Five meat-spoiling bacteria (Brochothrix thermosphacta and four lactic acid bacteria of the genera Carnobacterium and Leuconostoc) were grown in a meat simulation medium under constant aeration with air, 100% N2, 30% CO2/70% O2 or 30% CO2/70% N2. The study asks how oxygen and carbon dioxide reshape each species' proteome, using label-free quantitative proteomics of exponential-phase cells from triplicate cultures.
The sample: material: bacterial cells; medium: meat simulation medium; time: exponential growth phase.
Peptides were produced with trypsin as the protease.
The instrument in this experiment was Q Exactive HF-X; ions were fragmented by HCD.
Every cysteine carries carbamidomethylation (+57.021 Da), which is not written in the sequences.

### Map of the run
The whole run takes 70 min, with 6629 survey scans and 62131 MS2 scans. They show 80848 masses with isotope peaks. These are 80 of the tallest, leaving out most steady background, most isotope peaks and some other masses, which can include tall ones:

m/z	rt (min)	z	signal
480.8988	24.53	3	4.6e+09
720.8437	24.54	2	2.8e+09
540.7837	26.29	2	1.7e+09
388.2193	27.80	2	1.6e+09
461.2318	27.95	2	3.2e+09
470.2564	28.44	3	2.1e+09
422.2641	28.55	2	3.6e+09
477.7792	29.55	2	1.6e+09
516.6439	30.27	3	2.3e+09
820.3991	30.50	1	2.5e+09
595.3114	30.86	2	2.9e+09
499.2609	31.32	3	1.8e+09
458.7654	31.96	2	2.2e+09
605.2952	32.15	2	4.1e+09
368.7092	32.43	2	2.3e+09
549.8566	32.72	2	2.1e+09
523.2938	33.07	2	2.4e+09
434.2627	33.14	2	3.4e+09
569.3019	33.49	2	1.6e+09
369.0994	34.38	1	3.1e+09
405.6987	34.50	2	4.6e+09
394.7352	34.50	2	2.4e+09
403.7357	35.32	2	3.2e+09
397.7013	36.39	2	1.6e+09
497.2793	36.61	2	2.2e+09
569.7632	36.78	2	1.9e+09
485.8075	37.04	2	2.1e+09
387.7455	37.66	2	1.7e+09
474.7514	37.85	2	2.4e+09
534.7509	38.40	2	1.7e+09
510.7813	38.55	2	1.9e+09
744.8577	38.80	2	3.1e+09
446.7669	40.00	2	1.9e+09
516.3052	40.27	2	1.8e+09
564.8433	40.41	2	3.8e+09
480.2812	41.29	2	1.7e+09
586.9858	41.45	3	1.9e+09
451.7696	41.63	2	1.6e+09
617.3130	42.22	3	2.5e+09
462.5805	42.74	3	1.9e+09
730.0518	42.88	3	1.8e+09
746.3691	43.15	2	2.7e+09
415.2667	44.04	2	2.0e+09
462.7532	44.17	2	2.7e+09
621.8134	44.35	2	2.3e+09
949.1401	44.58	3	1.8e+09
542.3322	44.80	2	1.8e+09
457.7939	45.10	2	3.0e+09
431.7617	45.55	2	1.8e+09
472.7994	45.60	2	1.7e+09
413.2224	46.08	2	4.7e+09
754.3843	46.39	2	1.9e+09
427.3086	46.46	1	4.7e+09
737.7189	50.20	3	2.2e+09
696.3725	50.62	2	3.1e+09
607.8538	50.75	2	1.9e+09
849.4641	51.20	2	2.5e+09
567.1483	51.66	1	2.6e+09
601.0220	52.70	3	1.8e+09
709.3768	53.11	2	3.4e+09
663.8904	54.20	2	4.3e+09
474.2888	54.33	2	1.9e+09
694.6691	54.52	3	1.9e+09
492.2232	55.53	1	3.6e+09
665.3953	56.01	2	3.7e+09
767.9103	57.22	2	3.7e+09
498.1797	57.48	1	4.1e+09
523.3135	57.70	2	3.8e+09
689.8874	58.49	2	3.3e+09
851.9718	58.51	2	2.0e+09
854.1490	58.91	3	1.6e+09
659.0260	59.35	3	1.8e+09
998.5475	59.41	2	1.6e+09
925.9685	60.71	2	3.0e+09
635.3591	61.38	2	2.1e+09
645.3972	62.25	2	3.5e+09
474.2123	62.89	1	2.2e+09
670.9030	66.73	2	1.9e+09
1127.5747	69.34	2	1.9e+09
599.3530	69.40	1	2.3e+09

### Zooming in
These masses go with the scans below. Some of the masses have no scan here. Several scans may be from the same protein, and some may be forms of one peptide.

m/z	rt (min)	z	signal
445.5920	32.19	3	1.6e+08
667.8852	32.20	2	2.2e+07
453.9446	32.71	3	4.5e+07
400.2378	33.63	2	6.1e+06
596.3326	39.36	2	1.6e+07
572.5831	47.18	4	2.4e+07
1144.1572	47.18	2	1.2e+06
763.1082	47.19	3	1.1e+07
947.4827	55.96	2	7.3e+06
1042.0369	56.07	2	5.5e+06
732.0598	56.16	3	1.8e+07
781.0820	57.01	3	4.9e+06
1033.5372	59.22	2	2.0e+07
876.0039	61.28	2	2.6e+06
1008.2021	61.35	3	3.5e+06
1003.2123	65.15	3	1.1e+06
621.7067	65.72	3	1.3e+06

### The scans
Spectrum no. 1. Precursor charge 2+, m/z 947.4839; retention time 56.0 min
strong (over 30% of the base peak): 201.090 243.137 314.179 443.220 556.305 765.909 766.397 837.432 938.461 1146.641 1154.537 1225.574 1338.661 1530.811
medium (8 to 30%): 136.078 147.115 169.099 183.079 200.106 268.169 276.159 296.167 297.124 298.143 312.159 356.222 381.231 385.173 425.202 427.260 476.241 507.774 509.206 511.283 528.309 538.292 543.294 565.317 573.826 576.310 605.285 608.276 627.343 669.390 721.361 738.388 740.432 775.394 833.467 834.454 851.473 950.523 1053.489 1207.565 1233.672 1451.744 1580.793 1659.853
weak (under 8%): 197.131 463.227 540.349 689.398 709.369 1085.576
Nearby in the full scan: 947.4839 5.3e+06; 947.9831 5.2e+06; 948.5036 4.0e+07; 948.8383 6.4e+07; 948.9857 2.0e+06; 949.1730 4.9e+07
Leading candidate: EAIELLATDYGIEAEEK 99%
Assignments:
- 136.078: Y immonium
- 147.115: y1
- 183.079: b2-18
- 201.090: b2
- 243.137: int IE
- 276.159: y2
- 296.167: b3-18
- 356.222: int IEL
- 427.260: int AIEL
- 443.220: b4
- 463.227: int YGIE
- 476.241: y4
- 528.309: a5
- 538.292: b5-18
- 556.305: b5
- 605.285: y5
- 669.390: b6
- 740.432: b7
- 775.394: y7
- 938.461: y8
- 1053.489: y9
- 1154.537: y10
- 1207.565: y11-18
- 1225.574: y11
- 1338.661: y12
- 1451.744: y13
- 1580.793: y14

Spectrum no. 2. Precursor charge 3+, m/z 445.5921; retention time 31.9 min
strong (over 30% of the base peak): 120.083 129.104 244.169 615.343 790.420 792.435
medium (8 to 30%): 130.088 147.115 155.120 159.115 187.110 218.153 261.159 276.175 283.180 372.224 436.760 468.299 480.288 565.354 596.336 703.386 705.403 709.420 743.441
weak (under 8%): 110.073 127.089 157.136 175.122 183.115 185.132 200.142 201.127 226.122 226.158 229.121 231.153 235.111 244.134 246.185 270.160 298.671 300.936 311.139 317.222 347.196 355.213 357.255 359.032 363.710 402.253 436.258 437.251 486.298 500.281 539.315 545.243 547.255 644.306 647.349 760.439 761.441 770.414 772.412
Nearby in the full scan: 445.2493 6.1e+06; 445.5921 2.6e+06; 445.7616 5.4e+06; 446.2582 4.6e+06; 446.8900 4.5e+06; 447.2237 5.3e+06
Leading candidate: SGETKPVAPPVPR 90%
Assignments:
- 175.122: y1
- 283.180: y5(2+)
- 468.299: y4
- 565.354: y5
- 770.414: b8
Another precursor seems to contribute: FKEELPK/2 at m/z 445.76, with y1 147.115, y2 244.169, b2 276.175, y3 357.255, y4 486.298, y5 615.343, b5 647.349, y6 743.441

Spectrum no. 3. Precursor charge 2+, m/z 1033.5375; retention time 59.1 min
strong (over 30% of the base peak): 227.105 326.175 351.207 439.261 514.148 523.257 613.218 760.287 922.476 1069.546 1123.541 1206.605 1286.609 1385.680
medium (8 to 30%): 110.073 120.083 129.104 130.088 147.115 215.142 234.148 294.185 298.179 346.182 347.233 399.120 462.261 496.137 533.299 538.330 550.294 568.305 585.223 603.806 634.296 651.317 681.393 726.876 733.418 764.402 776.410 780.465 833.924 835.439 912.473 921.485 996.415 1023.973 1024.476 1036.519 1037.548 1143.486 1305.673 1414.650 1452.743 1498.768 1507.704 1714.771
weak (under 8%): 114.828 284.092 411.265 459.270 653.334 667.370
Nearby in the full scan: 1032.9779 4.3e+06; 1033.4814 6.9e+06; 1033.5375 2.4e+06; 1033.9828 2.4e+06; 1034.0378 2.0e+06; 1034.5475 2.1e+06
Leading candidate: ELPEVLVYSDGMTVADISK 50%; else ELPEVLVYSDGMTVADLSK 50%
Leucine and isoleucine cannot be told apart here.
Assignments, taking the likeliest candidate:
- 129.104: y1-18
- 130.088: y1-17
- 147.115: y1
- 215.142: a2
- 234.148: y2
- 326.175: int PEV
- 347.233: y3
- 439.261: int LPEV
- 462.261: y4
- 533.299: y5
- 538.330: int PEVLV
- 550.294: b5-18
- 568.305: b5
- 681.393: b6
- 733.418: y7
- 780.465: b7
- 912.473: y17(2+)
- 921.485: y9
- 1036.519: y10
- 1123.541: y11
- 1286.609: y12
- 1385.680: y13
- 1498.768: y14

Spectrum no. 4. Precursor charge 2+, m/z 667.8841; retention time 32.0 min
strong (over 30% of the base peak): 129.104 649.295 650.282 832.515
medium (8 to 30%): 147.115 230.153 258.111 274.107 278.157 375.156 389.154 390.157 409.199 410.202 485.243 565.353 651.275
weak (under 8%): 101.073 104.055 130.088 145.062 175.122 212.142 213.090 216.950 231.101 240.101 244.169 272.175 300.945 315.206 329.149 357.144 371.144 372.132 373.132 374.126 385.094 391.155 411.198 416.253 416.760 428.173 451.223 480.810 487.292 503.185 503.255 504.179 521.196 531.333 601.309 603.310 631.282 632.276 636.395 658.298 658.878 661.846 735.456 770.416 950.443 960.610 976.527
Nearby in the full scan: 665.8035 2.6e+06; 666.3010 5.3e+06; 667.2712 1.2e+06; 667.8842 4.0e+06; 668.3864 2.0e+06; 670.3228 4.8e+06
Same neutral mass as scan 2, at another charge and at about the same time. Shared peaks include that scan's b8, y1 and y5.
Leading candidate: SGETKPVAPPVPR 99%
Assignments:
- 145.062: b2
- 175.122: y1
- 272.175: y2
- 274.107: b3
- 357.144: b4-18
- 375.156: b4
- 416.760: y8(2+)
- 480.810: y9(2+)
- 485.243: b5-18
- 503.255: b5
- 531.333: y10(2+)
- 565.353: y5
- 636.395: y6
- 658.878: parent-18(2+)
- 735.456: y7
- 770.416: b8
- 832.515: y8
- 960.610: y9

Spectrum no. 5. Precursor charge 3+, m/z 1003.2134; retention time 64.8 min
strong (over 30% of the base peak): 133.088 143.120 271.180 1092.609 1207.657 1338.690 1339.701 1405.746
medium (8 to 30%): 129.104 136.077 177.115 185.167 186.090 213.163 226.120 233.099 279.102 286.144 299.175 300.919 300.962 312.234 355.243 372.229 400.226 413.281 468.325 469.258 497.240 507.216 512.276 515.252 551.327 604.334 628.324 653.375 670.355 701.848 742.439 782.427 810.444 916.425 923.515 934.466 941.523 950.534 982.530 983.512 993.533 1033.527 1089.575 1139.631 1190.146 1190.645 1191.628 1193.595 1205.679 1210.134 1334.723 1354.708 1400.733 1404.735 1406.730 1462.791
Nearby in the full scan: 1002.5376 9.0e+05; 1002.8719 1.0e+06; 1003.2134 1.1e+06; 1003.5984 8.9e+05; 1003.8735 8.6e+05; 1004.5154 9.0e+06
Leading candidate: GAGITDITVLVVAADDGVMPQTVEAINHAK via the M+2 peak 90%
Assignments:
- 129.104: y1-18
- 186.090: b3
- 271.180: a4
- 299.175: b4
- 312.234: int VLV
- 372.229: a5
- 400.226: b5
- 413.281: int TVLV
- 469.258: y4
- 497.240: b6-18
- 515.252: b6
- 604.334: y11(2+)
- 628.324: b7
- 653.375: y6
- 782.427: y7
- 810.444: b9-18
- 923.515: b10-18
- 941.523: b10
- 982.530: y9
- 983.512: y19(2+)
- 1089.575: y21(2+)
- 1092.609: y10-18
- 1190.645: y11-17
- 1207.657: y11
- 1338.690: y12
- 1339.701: y12 iso1

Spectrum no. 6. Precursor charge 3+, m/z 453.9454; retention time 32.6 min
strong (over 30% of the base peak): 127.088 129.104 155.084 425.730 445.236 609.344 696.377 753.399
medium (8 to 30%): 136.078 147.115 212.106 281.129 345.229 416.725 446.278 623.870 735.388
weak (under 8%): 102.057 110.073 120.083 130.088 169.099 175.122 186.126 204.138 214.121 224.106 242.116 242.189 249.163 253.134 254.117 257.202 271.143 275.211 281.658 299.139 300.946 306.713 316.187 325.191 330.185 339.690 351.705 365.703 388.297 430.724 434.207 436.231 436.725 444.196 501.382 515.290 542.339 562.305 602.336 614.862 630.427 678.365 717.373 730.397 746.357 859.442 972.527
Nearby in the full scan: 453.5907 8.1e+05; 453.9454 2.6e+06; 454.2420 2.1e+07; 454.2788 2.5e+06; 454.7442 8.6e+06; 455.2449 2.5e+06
Leading candidate: IYREPAEIIKK 99%
Assignments:
- 102.057: E immonium
- 129.104: y1-18
- 130.088: y1-17
- 136.078: Y immonium
- 147.115: y1
- 249.163: a2
- 257.202: y2-18
- 275.211: y2
- 281.658: b4(2+)
- 306.713: y5-18(2+)
- 330.185: b5(2+)
- 365.703: b6(2+)
- 388.297: y3
- 501.382: y4
- 542.339: y9(2+)
- 562.305: b4
- 614.862: y10-18(2+)
- 623.870: y10(2+)
- 630.427: y5
- 730.397: b6
- 859.442: b7
- 972.527: b8

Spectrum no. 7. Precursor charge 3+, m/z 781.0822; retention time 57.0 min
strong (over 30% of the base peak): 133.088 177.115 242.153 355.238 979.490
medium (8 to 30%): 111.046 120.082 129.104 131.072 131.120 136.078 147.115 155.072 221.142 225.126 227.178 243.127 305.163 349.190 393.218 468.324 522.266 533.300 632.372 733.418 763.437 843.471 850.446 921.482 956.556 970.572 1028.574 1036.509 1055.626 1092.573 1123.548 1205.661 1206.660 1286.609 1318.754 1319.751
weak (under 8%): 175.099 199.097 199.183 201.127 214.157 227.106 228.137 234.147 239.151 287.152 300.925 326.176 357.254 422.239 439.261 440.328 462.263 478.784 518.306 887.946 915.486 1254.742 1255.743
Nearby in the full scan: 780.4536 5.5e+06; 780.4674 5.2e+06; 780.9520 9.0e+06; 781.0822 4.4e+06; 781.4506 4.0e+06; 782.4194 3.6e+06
Leading candidate: FKELPEVLVYSDGMTVADISK 50%; else FKELPEVLVYSDGMTVADLSK 50%
Leucine and isoleucine cannot be told apart here.
Assignments, taking the likeliest candidate:
- 120.082: F immonium
- 129.104: y1-18
- 136.078: Y immonium
- 147.115: y1
- 234.147: y2
- 326.176: int PEV
- 422.239: b7(2+)
- 439.261: int LPEV
- 462.263: y4
- 478.784: b8(2+)
- 518.306: b4
- 533.300: y5
- 632.372: y6
- 733.418: y7
- 843.471: b7
- 921.482: y9
- 956.556: b8
- 1036.509: y10
- 1055.626: b9
- 1123.548: y11
- 1286.609: y12
Another precursor seems to contribute: LQLLIESQLEM(ox)VK/2 at m/z 780.45, with b2 242.153, b3 355.238, y3 393.218, b4 468.324, y4 522.266, y7 850.446, y8 979.490, y9 1092.573, y10 1205.661

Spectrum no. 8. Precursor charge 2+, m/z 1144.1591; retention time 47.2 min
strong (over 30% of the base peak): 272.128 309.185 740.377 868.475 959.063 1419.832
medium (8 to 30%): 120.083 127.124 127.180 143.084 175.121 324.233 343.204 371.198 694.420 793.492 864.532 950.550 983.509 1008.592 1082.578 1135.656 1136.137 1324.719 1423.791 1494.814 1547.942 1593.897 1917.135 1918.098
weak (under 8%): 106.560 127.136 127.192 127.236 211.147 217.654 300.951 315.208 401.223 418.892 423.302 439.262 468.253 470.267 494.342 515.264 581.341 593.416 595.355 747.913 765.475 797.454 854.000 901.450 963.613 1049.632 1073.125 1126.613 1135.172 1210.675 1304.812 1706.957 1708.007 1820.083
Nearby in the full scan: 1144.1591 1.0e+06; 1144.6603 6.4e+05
Leading candidate: AAEVPIIVAVNKVDKPGANPER 99%
Assignments:
- 143.084: b2
- 175.121: y1
- 211.147: int PI
- 272.128: b3
- 324.233: int PII
- 343.204: a4
- 371.198: b4
- 401.223: y3
- 423.302: int VPII
- 439.262: int EVPI
- 468.253: b5
- 494.342: int PIIVA
- 515.264: y4
- 581.341: b6
- 694.420: b7
- 740.377: y7
- 747.913: y14(2+)
- 765.475: b15-18(2+)
- 793.492: b8
- 797.454: y15(2+)
- 854.000: y16(2+)
- 864.532: b9
- 868.475: y8
- 950.550: y18-17(2+)
- 959.063: y18(2+)
- 963.613: b10
- 983.509: y9
- 1008.592: y19(2+)
- 1073.125: y20(2+)
- 1082.578: y10
- 1135.656: parent-17(2+)
- 1210.675: y11
- 1304.812: b13
- 1324.719: y12
- 1419.832: b14
- 1423.791: y13
- 1494.814: y14
- 1547.942: b15
- 1593.897: y15
- 1706.957: y16
- 1820.083: y17
- 1917.135: y18

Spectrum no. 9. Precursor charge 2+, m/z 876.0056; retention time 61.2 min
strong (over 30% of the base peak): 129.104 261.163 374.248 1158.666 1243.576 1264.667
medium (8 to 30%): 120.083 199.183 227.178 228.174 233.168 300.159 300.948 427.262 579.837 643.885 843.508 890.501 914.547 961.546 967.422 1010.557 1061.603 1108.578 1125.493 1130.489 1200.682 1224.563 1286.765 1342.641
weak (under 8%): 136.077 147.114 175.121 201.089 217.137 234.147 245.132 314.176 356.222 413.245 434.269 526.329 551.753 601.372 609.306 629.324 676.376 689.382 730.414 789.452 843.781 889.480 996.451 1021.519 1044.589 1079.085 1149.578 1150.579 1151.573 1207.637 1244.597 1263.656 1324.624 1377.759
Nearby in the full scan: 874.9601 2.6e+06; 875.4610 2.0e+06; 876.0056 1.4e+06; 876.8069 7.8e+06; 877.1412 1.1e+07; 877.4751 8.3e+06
Leading candidate: LFLLGVM(ox)ATLNQSLSK 99%
Assignments:
- 120.083: F immonium
- 129.104: y1-18
- 147.114: y1
- 233.168: a2
- 234.147: y2
- 261.163: b2
- 374.248: b3
- 434.269: y4
- 676.376: y6
- 689.382: y13(2+)
- 789.452: y7
- 890.501: y8
- 961.546: y9
- 1108.578: y10
- 1207.637: y11
- 1264.667: y12
- 1377.759: y13
Another precursor seems to contribute: VSGLDHGADDYIVKPFAIEELLAR/3 at m/z 876.81, with y1 175.121, y5 601.372, b6 609.306, y6 730.414, y7 843.508, y8 914.547, b10 967.422, b11 1130.489, y10 1158.666, b12 1243.576, y11 1286.765, b13 1342.641

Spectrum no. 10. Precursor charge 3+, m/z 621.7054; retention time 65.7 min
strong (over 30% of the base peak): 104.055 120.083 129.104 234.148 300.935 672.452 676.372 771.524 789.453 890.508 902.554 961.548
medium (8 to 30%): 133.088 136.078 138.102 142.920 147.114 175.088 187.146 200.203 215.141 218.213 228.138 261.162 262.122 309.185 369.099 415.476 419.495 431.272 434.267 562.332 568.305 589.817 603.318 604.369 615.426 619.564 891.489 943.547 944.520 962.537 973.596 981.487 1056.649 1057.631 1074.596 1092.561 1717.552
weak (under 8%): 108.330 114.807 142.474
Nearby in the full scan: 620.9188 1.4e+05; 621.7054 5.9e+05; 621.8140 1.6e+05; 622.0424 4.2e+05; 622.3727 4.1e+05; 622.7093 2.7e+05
Against scan 9, the neutral mass is about 112.10 Da heavier. Recurring here: that scan's y1, y2, y4, y6, y7, y8 and y9.
Leading candidate: KLFLLGVMATLNQSLSK 99%
Assignments:
- 104.055: M immonium
- 120.083: F immonium
- 129.104: y1-18
- 147.114: y1
- 187.146: int TL-28
- 215.141: int TL
- 228.138: int LN
- 234.148: y2
- 261.162: int LF
- 431.272: int FLLG
- 434.267: y4
- 562.332: y5
- 615.426: b5
- 672.452: b6
- 676.372: y6
- 771.524: b7
- 789.453: y7
- 890.508: y8
- 902.554: b8
- 943.547: y9-18
- 944.520: y9-17
- 961.548: y9
- 973.596: b9
- 1056.649: b10-18
- 1057.631: b10-17
- 1092.561: y10

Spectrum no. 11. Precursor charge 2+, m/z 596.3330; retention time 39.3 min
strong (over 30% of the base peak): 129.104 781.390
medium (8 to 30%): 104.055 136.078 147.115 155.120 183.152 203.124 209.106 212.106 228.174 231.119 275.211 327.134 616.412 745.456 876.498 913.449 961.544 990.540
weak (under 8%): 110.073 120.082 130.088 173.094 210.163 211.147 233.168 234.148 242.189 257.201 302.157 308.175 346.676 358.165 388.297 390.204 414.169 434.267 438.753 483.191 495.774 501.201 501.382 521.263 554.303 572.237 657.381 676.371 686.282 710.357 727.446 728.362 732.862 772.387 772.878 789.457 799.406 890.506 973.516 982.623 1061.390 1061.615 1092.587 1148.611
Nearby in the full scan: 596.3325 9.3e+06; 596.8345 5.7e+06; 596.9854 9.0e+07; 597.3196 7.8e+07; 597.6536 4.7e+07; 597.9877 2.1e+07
Compared with scan 10, the neutral mass is about 671.44 Da lighter. Shared peaks include scan 10's y1, y2, y4, y6, y7, y8 and y9. Shifted by that mass: that scan's b9 to 302.157 (b3 here).
Leading candidate: VMATLNQSLSK 99%
Assignments:
- 104.055: M immonium
- 129.104: y1-18
- 130.088: y1-17
- 147.115: y1
- 203.124: a2
- 231.119: b2
- 234.148: y2
- 302.157: b3
- 434.267: y4
- 676.371: y6
- 789.457: y7
- 890.506: y8
- 961.544: y9
- 1092.587: y10

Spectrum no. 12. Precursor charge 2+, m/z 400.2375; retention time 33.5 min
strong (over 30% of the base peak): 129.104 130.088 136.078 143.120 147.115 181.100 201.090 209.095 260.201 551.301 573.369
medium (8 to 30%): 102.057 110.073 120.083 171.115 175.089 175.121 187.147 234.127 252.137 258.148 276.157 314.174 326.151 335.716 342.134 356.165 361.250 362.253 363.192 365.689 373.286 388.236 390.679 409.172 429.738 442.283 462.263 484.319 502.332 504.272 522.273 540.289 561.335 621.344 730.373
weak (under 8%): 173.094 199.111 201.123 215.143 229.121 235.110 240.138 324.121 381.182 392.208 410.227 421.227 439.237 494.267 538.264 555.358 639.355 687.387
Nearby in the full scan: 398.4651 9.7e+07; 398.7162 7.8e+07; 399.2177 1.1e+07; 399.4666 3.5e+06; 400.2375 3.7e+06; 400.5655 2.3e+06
Leading candidate: EPAEIIK 99%
Assignments:
- 102.057: a1
- 129.104: y1-18
- 130.088: y1-17
- 147.115: y1
- 199.111: a2
- 209.095: b2-18
- 260.201: y2
- 314.174: int AEI
- 335.716: y6(2+)
- 373.286: y3
- 484.319: y4-18
- 502.332: y4
- 555.358: y5-18
- 573.369: y5
Another precursor seems to contribute: TSHITVVVSEK/3 at m/z 400.57, with y2 276.157, b3 326.151, y3 363.192, b4 439.237, y4 462.263, b5 540.289, y5 561.335, b6 639.355

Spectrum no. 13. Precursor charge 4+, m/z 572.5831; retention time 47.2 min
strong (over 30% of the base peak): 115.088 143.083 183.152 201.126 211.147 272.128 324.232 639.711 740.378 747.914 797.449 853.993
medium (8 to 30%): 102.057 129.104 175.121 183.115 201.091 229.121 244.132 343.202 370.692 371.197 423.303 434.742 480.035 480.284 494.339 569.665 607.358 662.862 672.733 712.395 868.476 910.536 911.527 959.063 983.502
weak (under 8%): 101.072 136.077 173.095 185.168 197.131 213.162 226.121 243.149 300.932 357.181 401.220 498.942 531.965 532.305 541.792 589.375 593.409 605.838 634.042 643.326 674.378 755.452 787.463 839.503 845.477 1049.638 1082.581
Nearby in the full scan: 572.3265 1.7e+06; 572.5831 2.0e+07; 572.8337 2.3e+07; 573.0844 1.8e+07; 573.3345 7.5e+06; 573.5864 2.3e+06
Same neutral mass as scan 8, at another charge and at about the same time. Recurring here: scan 8's y7, y8, y9, y10, y14(2+), y15(2+), y16(2+) and y18(2+).
Leading candidate: AAEVPIIVAVNKVDKPGANPER 99%
Assignments:
- 102.057: E immonium
- 115.088: a2
- 143.083: b2
- 173.095: int AE-28
- 175.121: y1
- 183.152: int PI-28
- 185.168: int IV-28
- 197.131: int VP
- 201.091: int AE
- 201.126: int EV-28
- 211.147: int PI
- 213.162: int IV
- 226.121: int PGA
- 229.121: int EV
- 243.149: int NK
- 244.132: a3
- 272.128: b3
- 324.232: int PII
- 343.202: a4
- 370.692: y7(2+)
- 371.197: b4
- 401.220: y3
- 423.303: int VPII
- 434.742: y8(2+)
- 494.339: int PIIVA
- 498.942: y14(3+)
- 531.965: y15(3+)
- 532.305: y15(3+) iso1
- 541.792: y10(2+)
- 569.665: y16(3+)
- 593.409: int PIIVAV
- 605.838: y11(2+)
- 607.358: y17(3+)
- 639.711: y18(3+)
- 643.326: y6
- 662.862: y12(2+)
- 672.733: y19(3+)
- 712.395: y13(2+)
- 740.378: y7
- 747.914: y14(2+)
- 797.449: y15(2+)
- 845.477: y16-17(2+)
- 853.993: y16(2+)
- 868.476: y8
- 910.536: y17(2+)
- 959.063: y18(2+)
- 983.502: y9
- 1082.581: y10

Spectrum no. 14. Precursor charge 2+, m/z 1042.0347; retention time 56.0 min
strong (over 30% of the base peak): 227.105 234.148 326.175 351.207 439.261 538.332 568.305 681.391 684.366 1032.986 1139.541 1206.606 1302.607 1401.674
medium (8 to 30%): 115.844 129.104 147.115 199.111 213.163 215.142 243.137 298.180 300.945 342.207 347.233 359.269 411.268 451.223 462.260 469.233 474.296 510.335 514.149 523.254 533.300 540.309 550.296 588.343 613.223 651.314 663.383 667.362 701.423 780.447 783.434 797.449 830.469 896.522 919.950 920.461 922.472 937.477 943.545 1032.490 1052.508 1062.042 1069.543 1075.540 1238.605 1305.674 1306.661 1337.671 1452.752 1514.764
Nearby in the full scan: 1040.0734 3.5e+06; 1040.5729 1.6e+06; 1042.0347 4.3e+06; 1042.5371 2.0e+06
Leading candidate: ELPEVLVYSDGM(ox)TVADISK via the M+1 peak 70%; else ELPEVLVYSDGM(ox)TVADLSK via the M+1 peak 30%
Leucine and isoleucine cannot be told apart here.
Assignments, taking the likeliest candidate:
- 129.104: y1-18
- 147.115: y1
- 199.111: int PE-28
- 213.163: int VL
- 215.142: a2
- 227.105: int PE
- 234.148: y2
- 243.137: b2
- 326.175: int PEV
- 342.207: int EVL
- 347.233: y3
- 439.261: int LPEV
- 451.223: b4-18
- 462.260: y4
- 469.233: b4
- 533.300: y5
- 538.332: int PEVLV
- 540.309: a5
- 550.296: b5-18
- 568.305: b5
- 663.383: b6-18
- 681.391: b6
- 920.461: y17(2+)
- 937.477: y9
- 1052.508: y10
- 1075.540: y11-64
- 1139.541: y11
- 1238.605: y12-64
- 1302.607: y12
- 1337.671: y13-64
- 1401.674: y13
- 1514.764: y14

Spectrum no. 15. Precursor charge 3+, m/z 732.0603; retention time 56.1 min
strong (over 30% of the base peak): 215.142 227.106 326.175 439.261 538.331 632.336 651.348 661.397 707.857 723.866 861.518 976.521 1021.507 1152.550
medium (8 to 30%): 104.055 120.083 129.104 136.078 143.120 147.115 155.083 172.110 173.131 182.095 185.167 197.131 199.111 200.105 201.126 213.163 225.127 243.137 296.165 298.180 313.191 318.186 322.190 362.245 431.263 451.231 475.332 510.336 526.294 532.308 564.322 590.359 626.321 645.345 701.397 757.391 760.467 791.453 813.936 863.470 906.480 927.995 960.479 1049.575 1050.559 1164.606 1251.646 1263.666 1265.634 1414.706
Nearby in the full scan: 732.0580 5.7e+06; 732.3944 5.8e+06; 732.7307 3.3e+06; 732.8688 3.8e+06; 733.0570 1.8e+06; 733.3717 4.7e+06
Leading candidate: ELPEVLVYSDGMTVADISKK 50%; else ELPEVLVYSDGMTVADLSKK 50%
Leucine and isoleucine cannot be told apart here.
Assignments, taking the likeliest candidate:
- 104.055: M immonium
- 129.104: y1-18
- 136.078: Y immonium
- 147.115: y1
- 215.142: a2
- 225.127: b2-18
- 243.137: b2
- 326.175: int PEV
- 362.245: y3
- 431.263: y8(2+)
- 439.261: int LPEV
- 451.231: b4-18
- 475.332: y4
- 538.331: int PEVLV
- 590.359: y5
- 626.321: y12(2+)
- 651.348: y18(3+)
- 661.397: y6
- 701.397: int PEVLVY
- 707.857: y13(2+)
- 757.391: y14(2+)
- 760.467: y7
- 813.936: y15(2+)
- 861.518: y8
- 863.470: y16(2+)
- 927.995: y17(2+)
- 976.521: y18(2+)
- 1049.575: y10
- 1164.606: y11
- 1251.646: y12
- 1414.706: y13
Another precursor seems to contribute: QAIMDDNLLEFR/2 at m/z 732.87, with b2 200.105, b3 313.191, y2 322.190, y4 564.322, y6 791.453, y7 906.480, y8 1021.507, y9 1152.550, y10 1265.634

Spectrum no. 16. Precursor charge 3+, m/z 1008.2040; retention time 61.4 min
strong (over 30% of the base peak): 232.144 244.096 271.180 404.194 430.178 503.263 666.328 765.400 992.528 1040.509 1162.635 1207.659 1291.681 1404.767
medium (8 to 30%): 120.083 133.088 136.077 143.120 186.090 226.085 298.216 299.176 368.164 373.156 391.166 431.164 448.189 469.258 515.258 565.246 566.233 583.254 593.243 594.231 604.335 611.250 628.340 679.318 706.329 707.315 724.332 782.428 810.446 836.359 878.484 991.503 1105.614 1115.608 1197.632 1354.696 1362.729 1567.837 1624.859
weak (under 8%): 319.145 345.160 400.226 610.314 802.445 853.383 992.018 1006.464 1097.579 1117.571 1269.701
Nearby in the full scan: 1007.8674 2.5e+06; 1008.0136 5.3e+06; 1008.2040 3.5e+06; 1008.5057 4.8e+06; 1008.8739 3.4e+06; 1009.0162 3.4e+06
Leading candidate: GAGITDITVLVVAADDGVM(ox)PQTVEAINHAK via the M+1 peak 90%
Assignments:
- 186.090: b3
- 271.180: a4
- 299.176: b4
- 400.226: b5
- 469.258: y4
- 515.258: b6
- 604.335: y11(2+)
- 628.340: b7
- 765.400: y7-17
- 782.428: y7
- 810.446: b9-18
- 991.503: y19(2+)
- 1097.579: y21(2+)
- 1197.632: y23(2+)
- 1207.659: y11
- 1354.696: y12

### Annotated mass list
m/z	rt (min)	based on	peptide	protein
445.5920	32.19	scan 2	SGETKPVAPPVPR	infB
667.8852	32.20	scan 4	SGETKPVAPPVPR	infB
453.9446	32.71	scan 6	IYREPAEIIKK	infB
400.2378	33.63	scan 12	EPAEIIK	infB
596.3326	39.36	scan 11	VMATLNQSLSK	infB
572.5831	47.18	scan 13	AAEVPIIVAVNKVDKPGANPER	infB
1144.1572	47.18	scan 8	AAEVPIIVAVNKVDKPGANPER	infB
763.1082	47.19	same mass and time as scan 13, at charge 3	AAEVPIIVAVNKVDKPGANPER	infB
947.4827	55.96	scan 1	EAIELLATDYGIEAEEK	infB
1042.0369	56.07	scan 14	ELPEVLVYSDGM(ox)TVADISK via the M+1 peak (I or L uncertain)	infB
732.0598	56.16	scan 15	ELPEVLVYSDGMTVADISKK (I or L uncertain)	infB
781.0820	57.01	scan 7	FKELPEVLVYSDGMTVADISK (I or L uncertain)	infB
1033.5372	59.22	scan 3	ELPEVLVYSDGMTVADISK (I or L uncertain)	infB
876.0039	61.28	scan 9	LFLLGVM(ox)ATLNQSLSK	infB
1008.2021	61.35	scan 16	GAGITDITVLVVAADDGVM(ox)PQTVEAINHAK via the M+1 peak	infB
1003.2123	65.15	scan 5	GAGITDITVLVVAADDGVMPQTVEAINHAK via the M+2 peak	infB
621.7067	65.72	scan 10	KLFLLGVMATLNQSLSK	infB

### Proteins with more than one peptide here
- Scans 1, 2, 3, 4, 5, 6, 7, 8, 9, 10, 11, 12, 13, 14, 15 and 16: 12 peptides of Translation initiation factor IF-2 (infB, A0AAW9JZQ6). These scans cover residues 224-236, 238-303 and 395-446 of its 825 residues.